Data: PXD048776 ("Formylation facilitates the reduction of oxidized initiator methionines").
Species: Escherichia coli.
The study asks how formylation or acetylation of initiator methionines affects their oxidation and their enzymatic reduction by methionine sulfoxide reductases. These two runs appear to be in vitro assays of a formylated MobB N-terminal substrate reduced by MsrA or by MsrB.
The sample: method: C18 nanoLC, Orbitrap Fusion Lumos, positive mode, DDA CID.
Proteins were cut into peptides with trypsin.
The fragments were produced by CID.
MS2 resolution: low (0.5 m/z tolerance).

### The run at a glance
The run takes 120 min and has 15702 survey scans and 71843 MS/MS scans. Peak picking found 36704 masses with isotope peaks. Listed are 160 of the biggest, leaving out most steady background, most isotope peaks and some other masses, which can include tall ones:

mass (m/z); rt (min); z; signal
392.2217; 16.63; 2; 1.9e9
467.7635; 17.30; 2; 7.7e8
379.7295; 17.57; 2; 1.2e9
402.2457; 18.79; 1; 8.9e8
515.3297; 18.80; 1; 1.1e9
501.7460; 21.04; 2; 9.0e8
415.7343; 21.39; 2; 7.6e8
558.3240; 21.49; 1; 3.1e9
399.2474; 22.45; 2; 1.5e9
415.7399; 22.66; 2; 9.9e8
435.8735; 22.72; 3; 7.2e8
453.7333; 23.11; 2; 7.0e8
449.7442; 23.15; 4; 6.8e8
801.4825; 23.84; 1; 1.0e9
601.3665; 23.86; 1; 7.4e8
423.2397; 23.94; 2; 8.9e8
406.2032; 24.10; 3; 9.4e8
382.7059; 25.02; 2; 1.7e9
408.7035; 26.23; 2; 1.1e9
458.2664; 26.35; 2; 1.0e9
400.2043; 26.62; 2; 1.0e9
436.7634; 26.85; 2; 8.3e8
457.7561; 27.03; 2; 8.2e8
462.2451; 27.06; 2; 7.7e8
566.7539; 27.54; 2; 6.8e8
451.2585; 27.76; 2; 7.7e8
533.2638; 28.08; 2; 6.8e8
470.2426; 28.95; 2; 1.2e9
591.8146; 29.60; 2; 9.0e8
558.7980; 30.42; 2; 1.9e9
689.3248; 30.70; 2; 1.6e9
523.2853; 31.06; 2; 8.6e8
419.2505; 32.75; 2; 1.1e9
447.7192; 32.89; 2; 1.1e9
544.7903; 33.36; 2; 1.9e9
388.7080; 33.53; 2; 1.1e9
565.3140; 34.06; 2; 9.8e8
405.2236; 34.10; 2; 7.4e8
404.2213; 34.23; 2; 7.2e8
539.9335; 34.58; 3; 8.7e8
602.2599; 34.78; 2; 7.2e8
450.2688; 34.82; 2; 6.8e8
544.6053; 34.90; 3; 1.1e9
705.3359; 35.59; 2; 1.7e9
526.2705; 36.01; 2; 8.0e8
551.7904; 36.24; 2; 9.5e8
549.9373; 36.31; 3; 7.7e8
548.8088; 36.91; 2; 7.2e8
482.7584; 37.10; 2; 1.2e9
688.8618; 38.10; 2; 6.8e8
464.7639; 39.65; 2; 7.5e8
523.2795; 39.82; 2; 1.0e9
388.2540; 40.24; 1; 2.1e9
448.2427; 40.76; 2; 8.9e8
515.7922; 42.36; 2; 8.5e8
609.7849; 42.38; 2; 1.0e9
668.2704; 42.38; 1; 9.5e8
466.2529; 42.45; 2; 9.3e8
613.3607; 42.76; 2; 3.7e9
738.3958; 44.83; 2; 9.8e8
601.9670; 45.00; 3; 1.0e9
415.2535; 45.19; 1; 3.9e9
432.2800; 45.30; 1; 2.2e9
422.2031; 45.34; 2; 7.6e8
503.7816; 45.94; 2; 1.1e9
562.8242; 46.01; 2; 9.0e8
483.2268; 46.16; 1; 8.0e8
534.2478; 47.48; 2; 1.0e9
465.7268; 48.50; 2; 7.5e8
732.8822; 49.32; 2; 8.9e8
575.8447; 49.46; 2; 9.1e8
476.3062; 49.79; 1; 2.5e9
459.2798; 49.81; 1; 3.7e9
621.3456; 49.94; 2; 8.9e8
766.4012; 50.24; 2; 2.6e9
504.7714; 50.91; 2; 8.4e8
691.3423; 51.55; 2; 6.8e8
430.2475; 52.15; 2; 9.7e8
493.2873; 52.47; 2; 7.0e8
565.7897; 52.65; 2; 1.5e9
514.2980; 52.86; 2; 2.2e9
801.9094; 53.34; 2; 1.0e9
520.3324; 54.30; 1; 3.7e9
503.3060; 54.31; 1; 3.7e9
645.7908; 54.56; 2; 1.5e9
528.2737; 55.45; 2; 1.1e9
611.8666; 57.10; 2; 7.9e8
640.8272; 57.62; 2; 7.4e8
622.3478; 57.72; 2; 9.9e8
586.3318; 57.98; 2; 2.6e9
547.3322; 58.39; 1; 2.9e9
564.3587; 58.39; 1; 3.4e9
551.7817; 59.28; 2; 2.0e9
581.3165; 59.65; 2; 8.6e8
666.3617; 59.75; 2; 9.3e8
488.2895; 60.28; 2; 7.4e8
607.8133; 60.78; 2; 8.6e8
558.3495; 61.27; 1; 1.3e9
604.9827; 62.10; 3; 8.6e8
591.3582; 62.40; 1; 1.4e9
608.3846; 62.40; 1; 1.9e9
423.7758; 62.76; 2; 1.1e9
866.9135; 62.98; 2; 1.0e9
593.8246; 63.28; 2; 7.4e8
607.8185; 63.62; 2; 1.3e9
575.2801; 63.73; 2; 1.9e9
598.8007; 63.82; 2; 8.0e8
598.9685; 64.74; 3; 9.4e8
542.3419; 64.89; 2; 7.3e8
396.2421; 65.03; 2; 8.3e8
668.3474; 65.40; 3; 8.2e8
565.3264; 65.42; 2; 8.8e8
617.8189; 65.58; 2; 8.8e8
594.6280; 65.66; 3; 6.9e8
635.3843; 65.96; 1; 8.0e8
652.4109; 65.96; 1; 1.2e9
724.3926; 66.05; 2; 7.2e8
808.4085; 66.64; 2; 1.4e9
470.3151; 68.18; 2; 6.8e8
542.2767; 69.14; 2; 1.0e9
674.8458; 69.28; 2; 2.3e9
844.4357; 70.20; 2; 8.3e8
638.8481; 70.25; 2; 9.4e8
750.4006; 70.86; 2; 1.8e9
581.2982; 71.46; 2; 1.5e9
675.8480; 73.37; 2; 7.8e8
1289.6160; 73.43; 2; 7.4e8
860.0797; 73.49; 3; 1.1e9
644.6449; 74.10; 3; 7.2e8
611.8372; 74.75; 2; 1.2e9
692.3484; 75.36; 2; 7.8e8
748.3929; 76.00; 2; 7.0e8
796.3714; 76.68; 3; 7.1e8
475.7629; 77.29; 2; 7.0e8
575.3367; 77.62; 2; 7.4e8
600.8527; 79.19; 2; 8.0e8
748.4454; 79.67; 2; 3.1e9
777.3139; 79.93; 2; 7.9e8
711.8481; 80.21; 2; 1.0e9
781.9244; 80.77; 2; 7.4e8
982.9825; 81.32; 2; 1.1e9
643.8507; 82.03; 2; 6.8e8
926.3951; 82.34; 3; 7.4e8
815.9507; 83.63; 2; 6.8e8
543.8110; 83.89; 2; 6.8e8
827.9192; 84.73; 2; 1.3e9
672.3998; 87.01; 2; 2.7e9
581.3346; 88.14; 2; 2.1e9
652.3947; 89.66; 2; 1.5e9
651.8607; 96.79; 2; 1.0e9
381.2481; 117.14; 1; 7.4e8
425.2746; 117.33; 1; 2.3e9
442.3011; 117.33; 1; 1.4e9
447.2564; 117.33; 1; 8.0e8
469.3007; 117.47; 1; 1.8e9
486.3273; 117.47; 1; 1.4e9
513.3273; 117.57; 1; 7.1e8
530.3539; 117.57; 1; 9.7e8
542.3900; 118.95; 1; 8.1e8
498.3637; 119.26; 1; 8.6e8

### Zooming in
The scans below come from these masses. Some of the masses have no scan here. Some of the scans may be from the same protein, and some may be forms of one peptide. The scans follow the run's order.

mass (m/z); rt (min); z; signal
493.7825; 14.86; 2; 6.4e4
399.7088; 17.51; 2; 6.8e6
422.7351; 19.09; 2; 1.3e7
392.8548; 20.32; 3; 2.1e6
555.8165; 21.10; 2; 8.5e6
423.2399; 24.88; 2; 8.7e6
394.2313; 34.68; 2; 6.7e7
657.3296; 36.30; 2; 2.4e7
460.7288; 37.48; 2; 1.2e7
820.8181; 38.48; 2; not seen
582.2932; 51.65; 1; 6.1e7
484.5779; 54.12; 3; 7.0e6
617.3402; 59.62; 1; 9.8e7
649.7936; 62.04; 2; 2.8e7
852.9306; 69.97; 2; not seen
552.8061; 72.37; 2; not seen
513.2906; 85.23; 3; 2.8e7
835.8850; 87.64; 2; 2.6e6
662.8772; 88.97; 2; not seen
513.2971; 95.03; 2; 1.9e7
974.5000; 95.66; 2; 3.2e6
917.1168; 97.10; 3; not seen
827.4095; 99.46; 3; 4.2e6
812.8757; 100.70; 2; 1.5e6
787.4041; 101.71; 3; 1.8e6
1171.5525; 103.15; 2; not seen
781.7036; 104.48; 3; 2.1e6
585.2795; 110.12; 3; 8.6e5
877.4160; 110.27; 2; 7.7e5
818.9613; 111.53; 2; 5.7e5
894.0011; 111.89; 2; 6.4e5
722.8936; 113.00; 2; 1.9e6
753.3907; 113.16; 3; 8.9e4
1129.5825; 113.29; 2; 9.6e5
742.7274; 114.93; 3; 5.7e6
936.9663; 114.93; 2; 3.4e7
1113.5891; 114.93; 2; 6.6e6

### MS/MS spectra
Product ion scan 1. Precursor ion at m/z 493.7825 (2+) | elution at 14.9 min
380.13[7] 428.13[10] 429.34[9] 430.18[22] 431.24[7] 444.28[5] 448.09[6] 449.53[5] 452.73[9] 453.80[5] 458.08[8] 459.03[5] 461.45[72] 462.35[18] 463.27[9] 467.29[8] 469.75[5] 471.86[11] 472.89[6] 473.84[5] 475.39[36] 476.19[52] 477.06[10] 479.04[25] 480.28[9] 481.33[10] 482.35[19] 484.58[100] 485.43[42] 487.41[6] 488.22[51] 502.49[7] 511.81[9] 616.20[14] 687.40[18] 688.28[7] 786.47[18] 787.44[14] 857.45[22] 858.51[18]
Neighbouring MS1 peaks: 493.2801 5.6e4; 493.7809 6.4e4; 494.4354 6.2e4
Proposed sequence: KAVANAQQR via the M+1 peak, probability 99%
Ion assignments: 431.24 -> y(3), 467.29 -> b(5)-17, 484.58 -> p-18^2+, 687.40 -> y(6), 688.28 -> y(6) iso1, 786.47 -> y(7), 857.45 -> y(8)

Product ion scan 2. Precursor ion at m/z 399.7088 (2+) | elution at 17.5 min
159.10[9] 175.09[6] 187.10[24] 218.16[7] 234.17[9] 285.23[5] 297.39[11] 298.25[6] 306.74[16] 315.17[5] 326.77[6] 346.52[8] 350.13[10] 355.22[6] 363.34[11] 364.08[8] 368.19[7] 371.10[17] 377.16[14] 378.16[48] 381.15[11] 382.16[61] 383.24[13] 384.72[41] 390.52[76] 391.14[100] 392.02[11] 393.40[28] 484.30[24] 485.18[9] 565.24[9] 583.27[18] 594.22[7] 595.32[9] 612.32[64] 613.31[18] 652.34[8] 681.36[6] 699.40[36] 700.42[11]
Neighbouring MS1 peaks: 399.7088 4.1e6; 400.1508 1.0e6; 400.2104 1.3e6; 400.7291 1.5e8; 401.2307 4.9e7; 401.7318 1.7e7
Proposed sequence: VSQLHSQ, probability 99%
Ion assignments: 159.10 -> a(2), 187.10 -> b(2), 234.17 -> y(2), 306.74 -> y(5)^2+, 315.17 -> b(3), 326.77 -> b(6)^2+, 350.13 -> y(6)^2+, 371.10 -> y(3), 391.14 -> p-18^2+, 484.30 -> y(4), 485.18 -> y(4) iso1, 565.24 -> b(5), 594.22 -> y(5)-18, 595.32 -> y(5)-17, 612.32 -> y(5), 613.31 -> y(5) iso1, 652.34 -> b(6), 681.36 -> y(6)-18, 699.40 -> y(6), 700.42 -> y(6) iso1

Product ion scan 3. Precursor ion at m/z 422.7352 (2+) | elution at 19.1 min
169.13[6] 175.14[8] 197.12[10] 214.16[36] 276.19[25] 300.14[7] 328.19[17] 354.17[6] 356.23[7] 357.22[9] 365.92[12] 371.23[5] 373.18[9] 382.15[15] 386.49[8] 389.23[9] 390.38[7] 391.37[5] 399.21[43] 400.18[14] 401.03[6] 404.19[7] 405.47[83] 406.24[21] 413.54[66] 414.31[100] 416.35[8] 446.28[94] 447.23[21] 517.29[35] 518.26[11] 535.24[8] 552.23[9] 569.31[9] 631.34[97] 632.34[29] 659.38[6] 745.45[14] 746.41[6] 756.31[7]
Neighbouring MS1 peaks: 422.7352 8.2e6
Proposed sequence: VNNAGITR, probability 99%
Ion assignments: 175.14 -> y(1), 197.12 -> b(2)-17, 214.16 -> b(2), 276.19 -> y(2), 300.14 -> a(3), 328.19 -> b(3), 373.18 -> y(7)^2+, 382.15 -> b(4)-17, 389.23 -> y(3), 399.21 -> b(4), 400.18 -> b(4) iso1, 413.54 -> p-18^2+, 446.28 -> y(4), 447.23 -> y(4) iso1, 517.29 -> y(5), 518.26 -> y(5) iso1, 552.23 -> b(6)-17, 569.31 -> b(6), 631.34 -> y(6), 632.34 -> y(6) iso1, 745.45 -> y(7), 746.41 -> y(7) iso1

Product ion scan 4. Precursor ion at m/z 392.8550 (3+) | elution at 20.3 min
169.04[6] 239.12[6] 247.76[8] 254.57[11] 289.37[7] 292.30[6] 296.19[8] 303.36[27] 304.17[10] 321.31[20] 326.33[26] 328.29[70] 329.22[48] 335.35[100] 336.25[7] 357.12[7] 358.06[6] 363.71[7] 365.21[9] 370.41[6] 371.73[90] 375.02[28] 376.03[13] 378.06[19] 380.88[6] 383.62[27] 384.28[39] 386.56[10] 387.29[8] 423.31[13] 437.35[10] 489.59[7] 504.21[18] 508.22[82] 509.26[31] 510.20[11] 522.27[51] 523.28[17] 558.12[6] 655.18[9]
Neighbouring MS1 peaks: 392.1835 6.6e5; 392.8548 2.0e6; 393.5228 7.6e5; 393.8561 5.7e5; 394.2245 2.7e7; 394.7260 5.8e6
Proposed sequence: THIAVM(+15.99)GM(+15.99)ER, probability 99%
Ion assignments: 239.12 -> b(2), 254.57 -> y(4)^2+, 304.17 -> y(2), 326.33 -> b(6)-18^2+, 328.29 -> y(5)^2+, 335.35 -> b(6)^2+, 363.71 -> b(7)^2+, 378.06 -> y(6)^2+, 423.31 -> b(4), 437.35 -> b(8)^2+, 508.22 -> y(4), 509.26 -> y(4) iso1, 522.27 -> b(5), 523.28 -> b(5) iso1, 655.18 -> y(5)

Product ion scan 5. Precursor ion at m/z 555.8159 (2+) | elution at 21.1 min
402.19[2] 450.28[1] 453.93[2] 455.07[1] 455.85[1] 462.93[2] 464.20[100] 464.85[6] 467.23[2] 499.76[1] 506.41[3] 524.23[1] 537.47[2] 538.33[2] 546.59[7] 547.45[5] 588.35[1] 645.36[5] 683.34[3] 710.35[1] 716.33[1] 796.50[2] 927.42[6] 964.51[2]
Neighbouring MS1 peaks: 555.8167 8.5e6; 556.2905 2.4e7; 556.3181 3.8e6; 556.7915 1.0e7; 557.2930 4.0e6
Against scan 2, the neutral mass is about 312.21 Da heavier. Moved by the same mass, divided by the ion's charge: that scan's b(6) to 964.51 (b(9) here), y(3) to 683.34 (y(6) here), y(4) to 796.50 (y(7) here), y(6)^2+ to 506.41 (y(9)^2+ here).
Proposed sequence: VSQLHSQAIK, probability 90%
Ion assignments: 453.93 -> y(8)-18^2+, 506.41 -> y(9)^2+, 683.34 -> y(6), 796.50 -> y(7), 964.51 -> b(9)

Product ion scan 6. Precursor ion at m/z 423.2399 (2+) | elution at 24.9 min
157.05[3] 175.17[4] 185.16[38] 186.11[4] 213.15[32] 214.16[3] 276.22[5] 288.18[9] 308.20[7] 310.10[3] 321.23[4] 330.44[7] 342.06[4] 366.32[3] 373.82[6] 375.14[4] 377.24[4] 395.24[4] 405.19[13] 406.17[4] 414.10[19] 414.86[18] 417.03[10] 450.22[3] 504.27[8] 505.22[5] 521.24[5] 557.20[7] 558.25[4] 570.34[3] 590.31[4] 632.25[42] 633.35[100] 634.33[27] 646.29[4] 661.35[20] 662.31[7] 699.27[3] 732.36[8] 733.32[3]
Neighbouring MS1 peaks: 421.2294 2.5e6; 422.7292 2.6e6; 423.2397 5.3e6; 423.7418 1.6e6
Proposed sequence: IVEEVTR, probability 99%
Ion assignments: 157.05 -> y(1)-18, 175.17 -> y(1), 185.16 -> a(2), 213.15 -> b(2), 276.22 -> y(2), 375.14 -> y(3), 414.10 -> p-18^2+, 504.27 -> y(4), 570.34 -> b(5), 633.35 -> y(5), 634.33 -> y(5) iso1, 732.36 -> y(6), 733.32 -> y(6) iso1

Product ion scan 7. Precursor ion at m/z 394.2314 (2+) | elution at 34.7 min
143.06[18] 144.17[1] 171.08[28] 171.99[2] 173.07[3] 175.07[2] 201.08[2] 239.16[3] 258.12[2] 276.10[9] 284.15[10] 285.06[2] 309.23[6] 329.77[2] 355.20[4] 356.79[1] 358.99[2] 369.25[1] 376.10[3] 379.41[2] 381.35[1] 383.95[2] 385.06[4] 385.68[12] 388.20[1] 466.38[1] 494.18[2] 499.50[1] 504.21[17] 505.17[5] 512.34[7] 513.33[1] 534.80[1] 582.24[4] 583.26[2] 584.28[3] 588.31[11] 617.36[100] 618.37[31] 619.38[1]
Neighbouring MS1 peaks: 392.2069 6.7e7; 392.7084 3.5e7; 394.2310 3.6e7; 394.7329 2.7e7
Proposed sequence: AVLLDEK, probability 95%
Ion assignments: 143.06 -> a(2), 171.08 -> b(2), 276.10 -> y(2), 284.15 -> b(3), 309.23 -> y(5)^2+, 504.21 -> y(4), 505.17 -> y(4) iso1, 512.34 -> b(5), 513.33 -> b(5) iso1, 617.36 -> y(5), 618.37 -> y(5) iso1

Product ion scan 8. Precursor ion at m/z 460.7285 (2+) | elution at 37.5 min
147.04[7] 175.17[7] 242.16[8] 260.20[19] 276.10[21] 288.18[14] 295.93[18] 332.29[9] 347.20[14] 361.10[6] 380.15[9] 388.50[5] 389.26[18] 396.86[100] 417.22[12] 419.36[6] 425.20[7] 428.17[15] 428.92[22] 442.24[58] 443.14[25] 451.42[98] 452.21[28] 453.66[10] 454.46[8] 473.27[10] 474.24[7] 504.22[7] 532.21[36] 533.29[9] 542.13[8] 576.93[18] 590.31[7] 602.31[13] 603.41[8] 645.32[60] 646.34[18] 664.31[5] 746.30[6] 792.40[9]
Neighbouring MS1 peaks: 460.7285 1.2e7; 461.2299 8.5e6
Proposed sequence: GAM(+15.99)LDELR, probability 99%
Ion assignments: 175.17 -> y(1), 276.10 -> b(3), 288.18 -> y(2), 361.10 -> a(4), 389.26 -> b(4), 396.86 -> y(6)^2+, 417.22 -> y(3), 451.42 -> p-18^2+, 504.22 -> b(5), 532.21 -> y(4), 533.29 -> y(4) iso1, 645.32 -> y(5), 646.34 -> y(5) iso1, 746.30 -> b(7), 792.40 -> y(6)

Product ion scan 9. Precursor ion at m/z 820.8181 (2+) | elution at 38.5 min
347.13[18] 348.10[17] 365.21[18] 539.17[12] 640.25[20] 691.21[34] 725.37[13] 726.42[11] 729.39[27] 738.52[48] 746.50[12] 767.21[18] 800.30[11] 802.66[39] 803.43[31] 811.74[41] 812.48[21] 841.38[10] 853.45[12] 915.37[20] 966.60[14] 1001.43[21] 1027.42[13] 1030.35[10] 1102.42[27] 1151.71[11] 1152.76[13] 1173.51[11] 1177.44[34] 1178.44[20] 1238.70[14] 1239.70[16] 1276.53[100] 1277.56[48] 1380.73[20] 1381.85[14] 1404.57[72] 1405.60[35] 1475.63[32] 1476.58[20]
Proposed sequence: HDGSAATC(+57.02)DDFVQAM(+15.99), probability 99%
Ion assignments: 347.13 -> y(3)-18, 365.21 -> y(3), 539.17 -> b(6), 640.25 -> b(7), 738.52 -> b(14)^2+, 800.30 -> b(8), 811.74 -> p-18^2+, 841.38 -> y(7), 915.37 -> b(9), 1001.43 -> y(8), 1030.35 -> b(10), 1102.42 -> y(9), 1173.51 -> y(10), 1177.44 -> b(11), 1178.44 -> b(11) iso1, 1276.53 -> b(12), 1277.56 -> b(12) iso1, 1404.57 -> b(13), 1405.60 -> b(13) iso1, 1475.63 -> b(14), 1476.58 -> b(14) iso1

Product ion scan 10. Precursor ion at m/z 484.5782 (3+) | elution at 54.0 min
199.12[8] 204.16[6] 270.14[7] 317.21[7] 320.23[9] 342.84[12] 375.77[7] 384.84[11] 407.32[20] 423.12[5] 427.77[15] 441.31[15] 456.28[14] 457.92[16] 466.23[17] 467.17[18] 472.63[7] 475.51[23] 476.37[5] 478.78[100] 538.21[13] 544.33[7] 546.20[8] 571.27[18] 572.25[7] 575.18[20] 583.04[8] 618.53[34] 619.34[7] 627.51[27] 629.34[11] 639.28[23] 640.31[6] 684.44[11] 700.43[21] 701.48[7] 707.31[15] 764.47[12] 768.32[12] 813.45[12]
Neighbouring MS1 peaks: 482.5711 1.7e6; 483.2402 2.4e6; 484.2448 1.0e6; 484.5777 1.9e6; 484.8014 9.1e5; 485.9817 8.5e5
Proposed sequence: VVAPGFIETDM(+15.99)TR, probability 99%
Ion assignments: 199.12 -> b(2), 270.14 -> b(3), 320.23 -> y(5)^2+, 342.84 -> b(7)^2+, 375.77 -> y(6)-18^2+, 384.84 -> y(6)^2+, 407.32 -> b(8)^2+, 423.12 -> y(3), 441.31 -> y(7)^2+, 457.92 -> b(9)^2+, 478.78 -> p-18^3+, 538.21 -> y(4), 571.27 -> b(6), 572.25 -> b(6) iso1, 618.53 -> y(11)-18^2+, 627.51 -> y(11)^2+, 639.28 -> y(5), 640.31 -> y(5) iso1, 684.44 -> b(7), 768.32 -> y(6), 813.45 -> b(8)

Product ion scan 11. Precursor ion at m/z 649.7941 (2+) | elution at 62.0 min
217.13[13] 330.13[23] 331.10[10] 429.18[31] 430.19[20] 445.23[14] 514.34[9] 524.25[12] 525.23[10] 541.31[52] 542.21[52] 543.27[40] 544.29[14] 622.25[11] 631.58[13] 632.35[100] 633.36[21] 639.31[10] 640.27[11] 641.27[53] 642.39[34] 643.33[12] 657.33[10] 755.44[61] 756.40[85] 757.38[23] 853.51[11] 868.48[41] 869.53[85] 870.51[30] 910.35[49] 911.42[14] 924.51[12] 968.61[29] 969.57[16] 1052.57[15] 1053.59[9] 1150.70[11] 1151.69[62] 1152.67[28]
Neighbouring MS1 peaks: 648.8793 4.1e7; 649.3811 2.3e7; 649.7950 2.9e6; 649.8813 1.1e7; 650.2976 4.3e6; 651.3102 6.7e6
Proposed sequence: FGAISDWM(+15.99)EAR, probability 90%
Ion assignments: 641.27 -> p-18^2+, 910.35 -> y(7), 911.42 -> y(7) iso1, 924.51 -> b(8), 1151.69 -> y(10), 1152.67 -> y(10) iso1

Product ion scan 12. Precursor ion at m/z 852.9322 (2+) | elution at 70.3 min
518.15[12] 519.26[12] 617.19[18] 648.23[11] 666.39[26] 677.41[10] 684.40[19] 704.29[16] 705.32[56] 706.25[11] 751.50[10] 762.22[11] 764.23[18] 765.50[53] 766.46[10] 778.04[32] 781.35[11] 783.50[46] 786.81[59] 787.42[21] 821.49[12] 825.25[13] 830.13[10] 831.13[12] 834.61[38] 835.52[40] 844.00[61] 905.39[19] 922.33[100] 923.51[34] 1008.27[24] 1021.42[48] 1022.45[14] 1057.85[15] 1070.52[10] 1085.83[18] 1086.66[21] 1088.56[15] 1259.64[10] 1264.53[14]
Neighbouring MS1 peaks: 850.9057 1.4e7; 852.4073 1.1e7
Proposed sequence: IITIGSVVGTM(+15.99)GNGGQAN, probability 90%
Ion assignments: 617.19 -> y(7), 666.39 -> b(7)-18, 684.40 -> b(7), 764.23 -> y(8), 765.50 -> b(8)-18, 766.46 -> b(8)-18 iso1, 783.50 -> b(8), 844.00 -> p-18^2+, 922.33 -> y(10), 923.51 -> y(10) iso1, 1021.42 -> y(11), 1022.45 -> y(11) iso1, 1070.52 -> b(11)-18, 1088.56 -> b(11), 1259.64 -> b(13), 1264.53 -> y(14)

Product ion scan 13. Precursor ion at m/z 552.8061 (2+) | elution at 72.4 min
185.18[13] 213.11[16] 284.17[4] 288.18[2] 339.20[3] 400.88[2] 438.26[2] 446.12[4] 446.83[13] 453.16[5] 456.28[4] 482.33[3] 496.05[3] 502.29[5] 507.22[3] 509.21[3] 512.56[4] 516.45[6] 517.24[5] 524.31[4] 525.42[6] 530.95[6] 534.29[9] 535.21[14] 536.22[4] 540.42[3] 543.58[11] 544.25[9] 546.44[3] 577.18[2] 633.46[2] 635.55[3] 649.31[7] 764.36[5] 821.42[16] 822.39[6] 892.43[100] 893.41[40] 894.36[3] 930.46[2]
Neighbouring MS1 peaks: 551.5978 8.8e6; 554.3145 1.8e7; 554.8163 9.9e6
Proposed sequence: LVAGDFDVLR, probability 99%
Ion assignments: 185.18 -> a(2), 213.11 -> b(2), 284.17 -> b(3), 288.18 -> y(2), 438.26 -> b(5)-18, 446.83 -> y(8)^2+, 456.28 -> b(5), 502.29 -> y(4), 543.58 -> p-18^2+, 649.31 -> y(5), 764.36 -> y(6), 821.42 -> y(7), 822.39 -> y(7) iso1, 892.43 -> y(8), 893.41 -> y(8) iso1, 930.46 -> b(9)

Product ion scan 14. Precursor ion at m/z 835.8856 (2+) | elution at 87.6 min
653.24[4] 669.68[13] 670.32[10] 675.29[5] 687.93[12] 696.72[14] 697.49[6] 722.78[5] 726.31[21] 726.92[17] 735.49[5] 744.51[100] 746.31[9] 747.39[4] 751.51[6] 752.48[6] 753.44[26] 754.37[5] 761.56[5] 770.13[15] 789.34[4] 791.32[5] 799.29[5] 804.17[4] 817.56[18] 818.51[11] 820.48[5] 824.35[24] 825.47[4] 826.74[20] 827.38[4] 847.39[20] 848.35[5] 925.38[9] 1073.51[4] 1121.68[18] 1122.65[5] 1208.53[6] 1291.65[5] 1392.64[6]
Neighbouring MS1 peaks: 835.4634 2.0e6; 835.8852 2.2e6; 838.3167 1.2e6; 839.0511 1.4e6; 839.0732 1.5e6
Proposed sequence: LGYEGPETPEAM(+15.99)TLF, probability 99%
Ion assignments: 746.31 -> b(7), 747.39 -> b(7) iso1, 824.35 -> y(7), 825.47 -> y(7) iso1, 826.74 -> p-18^2+, 847.39 -> b(8), 848.35 -> b(8) iso1, 925.38 -> y(8), 1073.51 -> b(10), 1208.53 -> y(11), 1291.65 -> b(12), 1392.64 -> b(13)

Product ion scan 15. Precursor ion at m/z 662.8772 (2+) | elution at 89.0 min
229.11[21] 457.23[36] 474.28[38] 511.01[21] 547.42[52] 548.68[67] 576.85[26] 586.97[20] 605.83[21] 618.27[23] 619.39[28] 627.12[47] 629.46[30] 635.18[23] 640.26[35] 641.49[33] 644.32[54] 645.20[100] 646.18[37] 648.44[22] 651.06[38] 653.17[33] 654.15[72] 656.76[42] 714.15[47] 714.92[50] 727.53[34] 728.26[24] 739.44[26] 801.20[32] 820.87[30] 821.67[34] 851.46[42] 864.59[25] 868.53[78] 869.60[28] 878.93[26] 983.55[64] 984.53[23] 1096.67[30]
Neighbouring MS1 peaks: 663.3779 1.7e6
Proposed sequence: DIIDPIAIAEVR, probability 99%
Ion assignments: 229.11 -> b(2), 457.23 -> b(4), 474.28 -> y(4), 605.83 -> y(11)^2+, 654.15 -> p-18^2+, 851.46 -> b(8), 868.53 -> y(8), 869.60 -> y(8) iso1, 983.55 -> y(9), 984.53 -> y(9) iso1, 1096.67 -> y(10)

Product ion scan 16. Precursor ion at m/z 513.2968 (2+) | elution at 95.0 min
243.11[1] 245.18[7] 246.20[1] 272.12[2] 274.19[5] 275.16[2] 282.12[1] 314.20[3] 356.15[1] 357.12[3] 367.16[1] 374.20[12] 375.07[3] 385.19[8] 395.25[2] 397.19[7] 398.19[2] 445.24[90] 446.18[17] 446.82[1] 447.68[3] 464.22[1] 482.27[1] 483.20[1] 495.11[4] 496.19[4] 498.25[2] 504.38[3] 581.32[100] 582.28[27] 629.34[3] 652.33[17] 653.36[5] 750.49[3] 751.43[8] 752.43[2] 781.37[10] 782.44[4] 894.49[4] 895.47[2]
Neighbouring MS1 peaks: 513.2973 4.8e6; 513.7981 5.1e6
Proposed sequence: IDPALAAEIL, probability 99%
Ion assignments: 245.18 -> y(2), 374.20 -> y(3), 375.07 -> y(3) iso1, 397.19 -> b(4), 398.19 -> b(4) iso1, 445.24 -> y(4), 446.18 -> y(4) iso1, 498.25 -> y(5)-18, 504.38 -> p-18^2+, 581.32 -> b(6), 582.28 -> b(6) iso1, 629.34 -> y(6), 652.33 -> b(7), 653.36 -> b(7) iso1, 781.37 -> b(8), 782.44 -> b(8) iso1

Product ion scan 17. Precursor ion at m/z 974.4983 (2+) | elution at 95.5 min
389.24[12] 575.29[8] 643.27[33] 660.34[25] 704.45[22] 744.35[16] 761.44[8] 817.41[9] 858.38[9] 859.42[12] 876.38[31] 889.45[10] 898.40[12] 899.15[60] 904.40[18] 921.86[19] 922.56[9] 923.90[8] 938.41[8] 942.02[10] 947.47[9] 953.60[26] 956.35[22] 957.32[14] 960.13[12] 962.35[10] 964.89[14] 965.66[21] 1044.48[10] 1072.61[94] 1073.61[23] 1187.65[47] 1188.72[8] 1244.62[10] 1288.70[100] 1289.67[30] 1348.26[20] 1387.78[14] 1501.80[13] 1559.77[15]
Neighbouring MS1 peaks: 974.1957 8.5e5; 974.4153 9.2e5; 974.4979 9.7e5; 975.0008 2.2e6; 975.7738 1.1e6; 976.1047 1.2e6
Proposed sequence: GLM(+31.99)LNVTDPASIESVLEK, probability 85%
Ion assignments: 389.24 -> y(3), 575.29 -> y(5), 643.27 -> b(6)-17, 660.34 -> b(6), 704.45 -> y(6), 744.35 -> b(7)-17, 761.44 -> b(7), 817.41 -> y(7), 858.38 -> b(8)-18, 859.42 -> b(8)-17, 876.38 -> b(8), 889.45 -> y(16)^2+, 904.40 -> y(8), 965.66 -> p-18^2+, 1044.48 -> b(10), 1072.61 -> y(10), 1073.61 -> y(10) iso1, 1187.65 -> y(11), 1188.72 -> y(11) iso1, 1244.62 -> b(12), 1288.70 -> y(12), 1289.67 -> y(12) iso1, 1387.78 -> y(13), 1501.80 -> y(14), 1559.77 -> b(15)

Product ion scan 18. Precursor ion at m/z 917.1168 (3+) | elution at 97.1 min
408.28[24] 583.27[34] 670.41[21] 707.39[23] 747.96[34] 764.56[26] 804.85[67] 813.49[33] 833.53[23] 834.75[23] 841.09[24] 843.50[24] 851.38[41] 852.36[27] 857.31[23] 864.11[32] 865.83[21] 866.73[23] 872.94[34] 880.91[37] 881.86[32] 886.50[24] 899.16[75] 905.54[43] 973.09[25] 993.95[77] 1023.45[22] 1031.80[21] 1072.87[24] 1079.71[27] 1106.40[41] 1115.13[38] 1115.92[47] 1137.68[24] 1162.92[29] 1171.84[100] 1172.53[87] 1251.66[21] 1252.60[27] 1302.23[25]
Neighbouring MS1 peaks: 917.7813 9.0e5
Proposed sequence: IINEISPAANTALEGLYQSGDALC(+57.02)TQ, probability 90%
Ion assignments: 408.28 -> y(3), 583.27 -> b(5), 670.41 -> b(6), 707.39 -> y(6), 747.96 -> b(15)^2+, 764.56 -> y(7), 804.85 -> b(16)^2+, 833.53 -> y(8)-18, 851.38 -> y(8), 852.36 -> y(8) iso1, 993.95 -> b(19)^2+, 1023.45 -> b(10), 1079.71 -> b(21)^2+, 1106.40 -> b(22)-18^2+, 1115.13 -> b(22)^2+, 1162.92 -> b(23)-18^2+, 1171.84 -> b(23)^2+, 1251.66 -> b(24)^2+, 1302.23 -> b(25)^2+

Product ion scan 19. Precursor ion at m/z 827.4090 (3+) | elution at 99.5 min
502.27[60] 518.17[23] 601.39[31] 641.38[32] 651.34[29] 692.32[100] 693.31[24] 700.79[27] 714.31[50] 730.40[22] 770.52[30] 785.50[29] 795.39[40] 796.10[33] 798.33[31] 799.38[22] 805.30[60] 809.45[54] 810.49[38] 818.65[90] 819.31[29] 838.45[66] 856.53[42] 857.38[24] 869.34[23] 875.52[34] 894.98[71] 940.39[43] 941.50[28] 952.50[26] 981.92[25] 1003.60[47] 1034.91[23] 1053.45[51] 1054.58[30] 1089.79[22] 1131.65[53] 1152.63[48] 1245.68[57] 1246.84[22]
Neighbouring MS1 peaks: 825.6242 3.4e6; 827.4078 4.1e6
Proposed sequence: ADAALLDEM(+15.99)INNIQFIPGDFTR, probability 60%
Ion assignments: 692.32 -> y(6), 693.31 -> y(6) iso1, 700.79 -> b(13)^2+, 805.30 -> y(7), 838.45 -> b(15)^2+, 894.98 -> b(16)^2+, 952.50 -> y(8)

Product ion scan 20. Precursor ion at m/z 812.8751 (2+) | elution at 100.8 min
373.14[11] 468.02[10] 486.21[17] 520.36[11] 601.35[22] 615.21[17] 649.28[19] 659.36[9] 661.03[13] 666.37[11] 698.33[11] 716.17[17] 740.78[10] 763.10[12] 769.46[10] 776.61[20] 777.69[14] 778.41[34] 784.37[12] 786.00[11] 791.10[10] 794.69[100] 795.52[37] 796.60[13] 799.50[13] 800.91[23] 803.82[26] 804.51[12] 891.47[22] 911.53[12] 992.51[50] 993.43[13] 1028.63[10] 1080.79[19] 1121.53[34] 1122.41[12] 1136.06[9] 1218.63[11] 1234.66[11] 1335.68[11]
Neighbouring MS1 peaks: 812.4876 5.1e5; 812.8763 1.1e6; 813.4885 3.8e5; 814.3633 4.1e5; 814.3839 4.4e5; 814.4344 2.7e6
Proposed sequence: EC(+57.02)TLETLEEMLEK, probability 99%
Ion assignments: 373.14 -> b(3)-18, 486.21 -> b(4)-18, 520.36 -> y(4), 615.21 -> b(5)-18, 649.28 -> y(5), 778.41 -> y(6), 803.82 -> p-18^2+, 891.47 -> y(7), 992.51 -> y(8), 993.43 -> y(8) iso1, 1121.53 -> y(9), 1122.41 -> y(9) iso1, 1234.66 -> y(10), 1335.68 -> y(11)

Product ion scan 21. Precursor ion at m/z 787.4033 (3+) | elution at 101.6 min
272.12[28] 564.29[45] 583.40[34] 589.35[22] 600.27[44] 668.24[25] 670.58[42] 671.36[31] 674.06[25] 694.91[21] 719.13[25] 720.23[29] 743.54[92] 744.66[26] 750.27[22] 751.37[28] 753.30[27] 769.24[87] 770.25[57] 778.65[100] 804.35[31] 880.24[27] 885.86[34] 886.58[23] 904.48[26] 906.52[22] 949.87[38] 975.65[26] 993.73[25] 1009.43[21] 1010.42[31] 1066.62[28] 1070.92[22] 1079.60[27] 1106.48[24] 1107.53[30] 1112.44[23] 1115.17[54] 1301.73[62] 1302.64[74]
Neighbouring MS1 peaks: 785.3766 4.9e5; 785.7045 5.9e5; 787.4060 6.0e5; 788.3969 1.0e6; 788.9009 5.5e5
Relative to scan 18, this peptide measures about 389.14 Da lighter. Shared peaks include scan 18's b(5), b(6), b(16)^2+, b(19)^2+, b(21)^2+ and b(22)^2+.
Proposed sequence: IINEISPAANTALEGLYQSGDAL, probability 60%
Ion assignments: 583.40 -> b(5), 589.35 -> b(12)-18^2+, 670.58 -> b(6), 753.30 -> y(7), 804.35 -> b(16)^2+, 885.86 -> b(17)^2+, 906.52 -> y(9)-17, 949.87 -> b(18)^2+, 993.73 -> b(19)^2+, 1070.92 -> b(21)-18^2+, 1079.60 -> b(21)^2+, 1115.17 -> b(22)^2+

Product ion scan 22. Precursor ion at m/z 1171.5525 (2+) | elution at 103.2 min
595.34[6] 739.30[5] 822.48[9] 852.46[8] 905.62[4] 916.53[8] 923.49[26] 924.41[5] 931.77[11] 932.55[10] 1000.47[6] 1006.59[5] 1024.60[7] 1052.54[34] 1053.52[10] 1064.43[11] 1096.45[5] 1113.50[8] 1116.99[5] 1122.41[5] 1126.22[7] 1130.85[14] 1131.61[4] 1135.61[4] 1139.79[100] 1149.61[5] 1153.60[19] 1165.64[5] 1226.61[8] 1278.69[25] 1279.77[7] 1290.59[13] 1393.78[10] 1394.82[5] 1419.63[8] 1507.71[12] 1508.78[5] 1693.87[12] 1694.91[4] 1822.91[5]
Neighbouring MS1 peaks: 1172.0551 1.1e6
Proposed sequence: M(+15.99)KDEEWNDIIETNLSSVFR, probability 99%
Ion assignments: 595.34 -> y(5), 822.48 -> y(7), 905.62 -> y(8)-18, 923.49 -> y(8), 924.41 -> y(8) iso1, 1052.54 -> y(9), 1053.52 -> y(9) iso1, 1064.43 -> b(8), 1165.64 -> y(10), 1278.69 -> y(11), 1279.77 -> y(11) iso1, 1290.59 -> b(10), 1393.78 -> y(12), 1394.82 -> y(12) iso1, 1419.63 -> b(11), 1507.71 -> y(13), 1508.78 -> y(13) iso1, 1693.87 -> y(14), 1694.91 -> y(14) iso1, 1822.91 -> y(15)

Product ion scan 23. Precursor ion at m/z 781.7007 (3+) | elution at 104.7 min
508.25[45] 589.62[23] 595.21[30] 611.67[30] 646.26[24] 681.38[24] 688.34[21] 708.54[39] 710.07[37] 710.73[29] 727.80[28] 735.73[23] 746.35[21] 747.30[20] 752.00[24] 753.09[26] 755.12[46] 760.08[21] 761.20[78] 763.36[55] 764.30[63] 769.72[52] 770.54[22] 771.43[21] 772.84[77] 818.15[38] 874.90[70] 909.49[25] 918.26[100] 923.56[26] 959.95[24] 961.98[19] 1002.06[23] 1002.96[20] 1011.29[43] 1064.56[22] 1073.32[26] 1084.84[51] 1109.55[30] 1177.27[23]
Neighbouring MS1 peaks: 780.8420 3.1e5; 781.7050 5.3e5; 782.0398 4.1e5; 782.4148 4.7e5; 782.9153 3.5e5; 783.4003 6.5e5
Proposed sequence: M(+15.99)KDEEWN(+0.98)DIIETNLSSVFR, probability 80%
Ion assignments: 508.25 -> y(4), 589.62 -> b(9)^2+, 595.21 -> y(5), 646.26 -> b(10)^2+, 688.34 -> y(12)-18^2+, 708.54 -> y(6), 710.73 -> b(11)^2+, 755.12 -> y(13)^2+, 761.20 -> b(12)^2+, 874.90 -> b(14)^2+, 909.49 -> b(15)-18^2+, 918.26 -> b(15)^2+, 923.56 -> y(8), 961.98 -> b(16)^2+, 1011.29 -> b(17)^2+, 1084.84 -> b(18)^2+

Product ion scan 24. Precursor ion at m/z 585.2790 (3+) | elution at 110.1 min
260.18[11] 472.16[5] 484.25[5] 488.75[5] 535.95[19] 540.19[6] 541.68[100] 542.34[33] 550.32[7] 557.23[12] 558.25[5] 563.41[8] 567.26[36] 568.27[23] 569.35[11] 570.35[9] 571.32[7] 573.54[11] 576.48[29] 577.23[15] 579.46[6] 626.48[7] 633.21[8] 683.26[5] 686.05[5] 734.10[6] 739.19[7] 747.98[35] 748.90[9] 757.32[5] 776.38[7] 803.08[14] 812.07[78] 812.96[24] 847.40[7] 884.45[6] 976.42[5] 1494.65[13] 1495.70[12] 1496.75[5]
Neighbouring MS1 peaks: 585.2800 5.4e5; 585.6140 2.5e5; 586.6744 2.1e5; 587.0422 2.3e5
Proposed sequence: EC(+57.02)TLETLEEM(+15.99)LEKL, probability 99%
Ion assignments: 260.18 -> y(2), 484.25 -> y(4)-18, 488.75 -> b(8)^2+, 579.46 -> p-18^3+, 633.21 -> b(5), 683.26 -> b(11)^2+, 734.10 -> b(6), 747.98 -> b(12)^2+, 803.08 -> b(13)-18^2+, 812.07 -> b(13)^2+, 847.40 -> b(7), 976.42 -> b(8), 1494.65 -> b(12), 1495.70 -> b(12) iso1

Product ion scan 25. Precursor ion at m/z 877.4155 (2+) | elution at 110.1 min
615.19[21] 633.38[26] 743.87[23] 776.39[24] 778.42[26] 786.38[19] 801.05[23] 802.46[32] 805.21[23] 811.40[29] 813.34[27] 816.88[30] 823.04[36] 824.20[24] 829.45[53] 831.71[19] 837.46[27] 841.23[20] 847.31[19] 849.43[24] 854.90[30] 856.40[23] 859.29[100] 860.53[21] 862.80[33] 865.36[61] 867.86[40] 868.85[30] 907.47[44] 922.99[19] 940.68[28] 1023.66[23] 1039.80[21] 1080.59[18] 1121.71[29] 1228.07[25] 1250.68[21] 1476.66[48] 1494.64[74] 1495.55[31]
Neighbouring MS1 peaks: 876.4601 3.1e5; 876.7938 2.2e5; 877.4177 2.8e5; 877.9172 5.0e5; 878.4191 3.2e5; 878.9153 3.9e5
The same neutral mass as scan 24, in a different charge state and at about the same time. Shared peaks include that scan's b(5), b(7) and b(12).
Proposed sequence: EC(+57.02)TLETLEEM(+15.99)LEKL, probability 99%
Ion assignments: 615.19 -> b(5)-18, 633.38 -> b(5), 778.42 -> y(6), 829.45 -> b(7)-18, 847.31 -> b(7), 907.47 -> y(7), 1121.71 -> y(9), 1250.68 -> y(10), 1476.66 -> b(12)-18, 1494.64 -> b(12), 1495.55 -> b(12) iso1

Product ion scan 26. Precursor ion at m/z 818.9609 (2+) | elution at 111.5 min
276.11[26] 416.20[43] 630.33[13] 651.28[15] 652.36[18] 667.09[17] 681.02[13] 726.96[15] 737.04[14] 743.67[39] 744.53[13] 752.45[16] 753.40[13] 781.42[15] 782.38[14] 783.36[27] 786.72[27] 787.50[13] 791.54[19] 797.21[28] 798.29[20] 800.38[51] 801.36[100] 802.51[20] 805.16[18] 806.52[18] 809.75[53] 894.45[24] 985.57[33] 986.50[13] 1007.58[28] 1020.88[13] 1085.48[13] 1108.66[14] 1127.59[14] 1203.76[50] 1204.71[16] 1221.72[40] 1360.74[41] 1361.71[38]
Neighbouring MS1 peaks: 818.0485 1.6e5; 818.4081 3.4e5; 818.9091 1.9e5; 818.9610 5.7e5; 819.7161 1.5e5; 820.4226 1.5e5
Against scan 16, this peptide measures about 611.33 Da heavier. Shared peaks include scan 16's b(7) and b(8). Shifted by that mass: that scan's y(3) to 985.57 (y(9) here).
Proposed sequence: IDPALAAEILTLPSVN, probability 90%
Ion assignments: 416.20 -> y(4), 630.33 -> y(6), 652.36 -> b(7), 781.42 -> b(8), 809.75 -> p-18^2+, 894.45 -> b(9), 985.57 -> y(9), 986.50 -> y(9) iso1, 1007.58 -> b(10), 1108.66 -> b(11), 1127.59 -> y(11), 1203.76 -> b(12)-18, 1204.71 -> b(12)-18 iso1, 1221.72 -> b(12)

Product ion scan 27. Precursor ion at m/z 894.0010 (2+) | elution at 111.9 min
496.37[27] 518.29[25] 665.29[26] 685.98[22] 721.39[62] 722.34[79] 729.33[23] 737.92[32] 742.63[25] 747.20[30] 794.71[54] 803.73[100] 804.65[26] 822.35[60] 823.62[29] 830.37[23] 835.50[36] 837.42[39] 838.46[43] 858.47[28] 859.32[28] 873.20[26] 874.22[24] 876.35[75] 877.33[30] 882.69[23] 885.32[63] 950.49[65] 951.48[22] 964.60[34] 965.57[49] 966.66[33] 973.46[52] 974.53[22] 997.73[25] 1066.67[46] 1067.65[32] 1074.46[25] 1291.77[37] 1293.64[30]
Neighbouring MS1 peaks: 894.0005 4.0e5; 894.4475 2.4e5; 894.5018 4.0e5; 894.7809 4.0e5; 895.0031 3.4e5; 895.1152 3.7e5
Proposed sequence: VIALVNNLGATPLSELY, probability 90%
Ion assignments: 496.37 -> b(5), 721.39 -> y(6), 822.35 -> y(7), 837.42 -> b(8), 885.32 -> p-18^2+, 950.49 -> y(9), 951.48 -> y(9) iso1, 965.57 -> b(10), 966.66 -> b(10) iso1, 1066.67 -> b(11), 1067.65 -> b(11) iso1, 1291.77 -> y(12)

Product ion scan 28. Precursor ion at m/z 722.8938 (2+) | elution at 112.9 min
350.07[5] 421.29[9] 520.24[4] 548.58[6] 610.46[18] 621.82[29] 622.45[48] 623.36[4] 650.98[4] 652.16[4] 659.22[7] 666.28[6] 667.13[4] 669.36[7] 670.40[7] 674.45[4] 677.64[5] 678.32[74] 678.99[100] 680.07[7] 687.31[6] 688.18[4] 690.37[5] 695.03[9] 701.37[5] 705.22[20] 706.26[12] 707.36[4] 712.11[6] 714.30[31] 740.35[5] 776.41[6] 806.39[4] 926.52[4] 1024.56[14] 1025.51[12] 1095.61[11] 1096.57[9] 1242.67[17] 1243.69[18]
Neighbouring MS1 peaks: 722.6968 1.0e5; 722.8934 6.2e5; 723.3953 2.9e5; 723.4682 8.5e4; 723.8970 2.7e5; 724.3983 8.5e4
Proposed sequence: LGGAQEIANAVAFLA, probability 90%
Ion assignments: 421.29 -> y(4), 520.24 -> y(5), 669.36 -> b(7), 687.31 -> y(7)-18, 705.22 -> y(7), 714.30 -> p-18^2+, 740.35 -> b(8), 776.41 -> y(8), 1024.56 -> b(11), 1095.61 -> b(12), 1096.57 -> b(12) iso1, 1242.67 -> b(13)

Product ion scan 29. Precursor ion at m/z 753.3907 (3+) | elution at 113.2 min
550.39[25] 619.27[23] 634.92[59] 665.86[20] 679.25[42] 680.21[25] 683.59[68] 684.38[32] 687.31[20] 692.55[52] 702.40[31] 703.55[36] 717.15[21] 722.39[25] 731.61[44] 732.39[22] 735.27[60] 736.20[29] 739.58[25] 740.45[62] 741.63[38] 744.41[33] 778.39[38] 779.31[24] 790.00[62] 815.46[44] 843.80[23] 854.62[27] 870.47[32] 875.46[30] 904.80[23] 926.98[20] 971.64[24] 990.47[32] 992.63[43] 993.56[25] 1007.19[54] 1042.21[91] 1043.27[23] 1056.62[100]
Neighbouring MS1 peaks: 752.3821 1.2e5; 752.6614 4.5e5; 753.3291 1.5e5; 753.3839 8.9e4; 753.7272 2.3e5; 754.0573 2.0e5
Proposed sequence: EM(+31.99)LIADGIDPNELLNSLAAVK, probability 35%
Ion assignments: 634.92 -> y(12)^2+, 665.86 -> b(12)^2+, 687.31 -> b(6)-18, 692.55 -> y(13)^2+, 702.40 -> y(7), 722.39 -> b(13)^2+, 815.46 -> y(8), 870.47 -> y(17)^2+, 875.46 -> b(8), 926.98 -> y(18)^2+ or b(17)-18^2+, 971.64 -> b(18)^2+, 990.47 -> b(9), 1007.19 -> b(19)^2+, 1056.62 -> b(20)^2+

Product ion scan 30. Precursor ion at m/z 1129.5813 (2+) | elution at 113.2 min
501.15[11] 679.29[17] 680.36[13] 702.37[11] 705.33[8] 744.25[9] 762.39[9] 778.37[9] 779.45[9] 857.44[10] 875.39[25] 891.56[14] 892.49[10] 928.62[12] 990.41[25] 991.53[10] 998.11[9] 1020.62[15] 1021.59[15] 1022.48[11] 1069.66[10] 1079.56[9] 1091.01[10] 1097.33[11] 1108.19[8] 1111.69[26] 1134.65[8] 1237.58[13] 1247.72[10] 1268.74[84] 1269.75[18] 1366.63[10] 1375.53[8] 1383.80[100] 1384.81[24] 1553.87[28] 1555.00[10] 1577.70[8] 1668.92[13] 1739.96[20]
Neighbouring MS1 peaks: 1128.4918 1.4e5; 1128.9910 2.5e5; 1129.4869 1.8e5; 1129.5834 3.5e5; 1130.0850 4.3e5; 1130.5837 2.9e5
Proposed sequence: EM(+31.99)LIADGIDPNELLNSLAAVK, probability 35%
Ion assignments: 702.37 -> y(7), 705.33 -> b(6), 744.25 -> b(7)-18, 762.39 -> b(7), 857.44 -> b(8)-18, 875.39 -> b(8), 928.62 -> y(9), 990.41 -> b(9), 991.53 -> b(9) iso1, 1268.74 -> y(12), 1269.75 -> y(12) iso1, 1383.80 -> y(13), 1384.81 -> y(13) iso1, 1553.87 -> y(15), 1555.00 -> y(15) iso1, 1668.92 -> y(16), 1739.96 -> y(17)

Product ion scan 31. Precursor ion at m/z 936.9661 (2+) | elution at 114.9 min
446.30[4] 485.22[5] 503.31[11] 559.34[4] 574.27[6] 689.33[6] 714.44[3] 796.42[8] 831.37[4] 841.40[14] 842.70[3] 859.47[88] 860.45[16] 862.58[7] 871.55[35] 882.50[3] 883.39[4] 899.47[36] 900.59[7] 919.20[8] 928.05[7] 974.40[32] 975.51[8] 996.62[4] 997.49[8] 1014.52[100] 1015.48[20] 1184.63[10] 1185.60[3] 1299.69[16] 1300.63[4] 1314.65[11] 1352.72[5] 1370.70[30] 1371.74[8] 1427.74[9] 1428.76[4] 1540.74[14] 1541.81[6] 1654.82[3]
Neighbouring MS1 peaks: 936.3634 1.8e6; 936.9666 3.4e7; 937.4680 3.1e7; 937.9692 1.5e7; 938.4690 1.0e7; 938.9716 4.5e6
Proposed sequence: EM(+15.99)LIADGIDPNELLNSL, probability 99%
Ion assignments: 446.30 -> y(4), 485.22 -> b(4)-18, 503.31 -> b(4), 559.34 -> y(5), 574.27 -> b(5), 689.33 -> b(6), 831.37 -> a(8), 841.40 -> b(8)-18, 859.47 -> b(8), 860.45 -> b(8) iso1, 882.50 -> y(8)-17, 899.47 -> y(8), 900.59 -> y(8) iso1, 928.05 -> p-18^2+, 974.40 -> b(9), 975.51 -> b(9) iso1, 996.62 -> y(9)-18, 997.49 -> y(9)-17, 1014.52 -> y(9), 1015.48 -> y(9) iso1, 1184.63 -> y(11), 1185.60 -> b(11), 1299.69 -> y(12), 1300.63 -> y(12) iso1, 1314.65 -> b(12), 1352.72 -> y(13)-18, 1370.70 -> y(13), 1371.74 -> y(13) iso1, 1427.74 -> b(13), 1428.76 -> b(13) iso1, 1540.74 -> b(14), 1541.81 -> b(14) iso1, 1654.82 -> b(15)

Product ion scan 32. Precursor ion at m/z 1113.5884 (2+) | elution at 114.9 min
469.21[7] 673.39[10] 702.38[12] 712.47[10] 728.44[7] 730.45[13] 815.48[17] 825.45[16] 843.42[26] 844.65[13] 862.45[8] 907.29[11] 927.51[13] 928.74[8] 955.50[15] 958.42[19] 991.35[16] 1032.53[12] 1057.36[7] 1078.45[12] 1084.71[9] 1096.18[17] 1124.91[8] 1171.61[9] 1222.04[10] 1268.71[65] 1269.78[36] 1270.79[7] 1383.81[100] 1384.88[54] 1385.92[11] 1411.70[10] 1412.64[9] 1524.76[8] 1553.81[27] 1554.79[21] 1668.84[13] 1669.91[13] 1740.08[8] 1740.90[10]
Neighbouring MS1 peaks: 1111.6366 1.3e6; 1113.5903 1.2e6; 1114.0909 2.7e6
Proposed sequence: EMLIADGIDPNELLNSLAAVK, probability 99%
Ion assignments: 469.21 -> b(4)-18, 673.39 -> b(6), 702.38 -> y(7), 712.47 -> b(7)-18, 730.45 -> b(7), 815.48 -> y(8), 825.45 -> b(8)-18, 843.42 -> b(8), 958.42 -> b(9), 1171.61 -> y(11), 1268.71 -> y(12), 1269.78 -> y(12) iso1, 1383.81 -> y(13), 1384.88 -> y(13) iso1, 1411.70 -> b(13), 1412.64 -> b(13) iso1, 1524.76 -> b(14), 1553.81 -> y(15), 1554.79 -> y(15) iso1, 1668.84 -> y(16), 1669.91 -> y(16) iso1, 1740.08 -> y(17), 1740.90 -> y(17) iso1

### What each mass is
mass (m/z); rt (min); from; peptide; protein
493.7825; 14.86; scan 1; KAVANAQQR via the M+1 peak; ykgF
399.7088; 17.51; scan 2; VSQLHSQ; fliA
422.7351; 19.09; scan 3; VNNAGITR; fabG
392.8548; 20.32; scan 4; THIAVM(+15.99)GM(+15.99)ER; ykgF
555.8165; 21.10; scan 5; VSQLHSQAIK; fliA
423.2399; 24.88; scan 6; IVEEVTR; wecB
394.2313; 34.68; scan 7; AVLLDEK; pepN
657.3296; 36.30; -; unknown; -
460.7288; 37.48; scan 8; GAM(+15.99)LDELR; fliA
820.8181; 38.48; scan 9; HDGSAATC(+57.02)DDFVQAM(+15.99); pepN
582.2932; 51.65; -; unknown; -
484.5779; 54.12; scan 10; VVAPGFIETDM(+15.99)TR; fabG
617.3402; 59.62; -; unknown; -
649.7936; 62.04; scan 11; FGAISDWM(+15.99)EAR; ykgF
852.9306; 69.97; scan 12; IITIGSVVGTM(+15.99)GNGGQAN; fabG
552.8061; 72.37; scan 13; LVAGDFDVLR; pepN
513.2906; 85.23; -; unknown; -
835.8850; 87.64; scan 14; LGYEGPETPEAM(+15.99)TLF; ykgF
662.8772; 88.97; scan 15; DIIDPIAIAEVR; pepN
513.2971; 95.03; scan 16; IDPALAAEIL; pepN
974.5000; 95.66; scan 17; GLM(+31.99)LNVTDPASIESVLEK; fabG
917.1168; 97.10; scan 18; IINEISPAANTALEGLYQSGDALC(+57.02)TQ; pepN
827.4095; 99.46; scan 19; ADAALLDEM(+15.99)INNIQFIPGDFTR (uncertain); wzzE, if the peptide is right
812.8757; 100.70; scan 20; EC(+57.02)TLETLEEMLEK; hns
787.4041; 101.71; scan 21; IINEISPAANTALEGLYQSGDAL (uncertain); pepN, if the peptide is right
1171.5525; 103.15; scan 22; M(+15.99)KDEEWNDIIETNLSSVFR; fabG
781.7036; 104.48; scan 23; M(+15.99)KDEEWN(+0.98)DIIETNLSSVFR (uncertain); fabG, if the peptide is right
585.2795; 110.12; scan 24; EC(+57.02)TLETLEEM(+15.99)LEKL; hns
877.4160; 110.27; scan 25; EC(+57.02)TLETLEEM(+15.99)LEKL; hns
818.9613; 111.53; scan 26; IDPALAAEILTLPSVN; pepN
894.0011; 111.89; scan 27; VIALVNNLGATPLSELY; dhaK
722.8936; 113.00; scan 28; LGGAQEIANAVAFLA; fabG
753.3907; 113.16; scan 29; EM(+31.99)LIADGIDPNELLNSLAAVK (only a guess); hns, if the peptide is right
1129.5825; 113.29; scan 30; EM(+31.99)LIADGIDPNELLNSLAAVK (only a guess); hns, if the peptide is right
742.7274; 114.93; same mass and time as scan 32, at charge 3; EMLIADGIDPNELLNSLAAVK; hns
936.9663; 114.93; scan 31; EM(+15.99)LIADGIDPNELLNSL; hns
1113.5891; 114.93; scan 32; EMLIADGIDPNELLNSLAAVK; hns

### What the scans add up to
- Scans 1, 4, 11 and 14: 4 peptides of Uncharacterized electron transport protein YkgF (ykgF, P77536). These scans cover residues 25-33, 173-187, 234-243 and 440-450 of its 475 residues.
- Scans 2, 5 and 8: 3 peptides of RNA polymerase sigma factor FliA (fliA, P0AEM8). These scans cover residues 77-84 and 221-230 of its 239 residues.
- Scans 3, 10, 12, 17, 22 and 28: 6 peptides of 3-oxoacyl-[acyl-carrier-protein] reductase FabG (fabG, P0AEK2). These scans cover residues 55-72, 84-91, 98-116, 133-150, 178-190 and 209-223 of its 244 residues. Scan 23 may belong here too.
- Scans 7, 9, 13, 15, 16, 18 and 26: 7 peptides of Aminopeptidase N (pepN, P04825). These scans cover residues 94-119, 189-198, 411-425, 601-623 and 630-641 of its 870 residues. Scan 21 may belong here too.
- Scans 20, 24, 25, 31 and 32: 4 peptides of DNA-binding protein H-NS (hns, P0ACG0). These scans cover residues 20-33 and 63-83 of its 137 residues. Scans 29 and 30 may belong here too.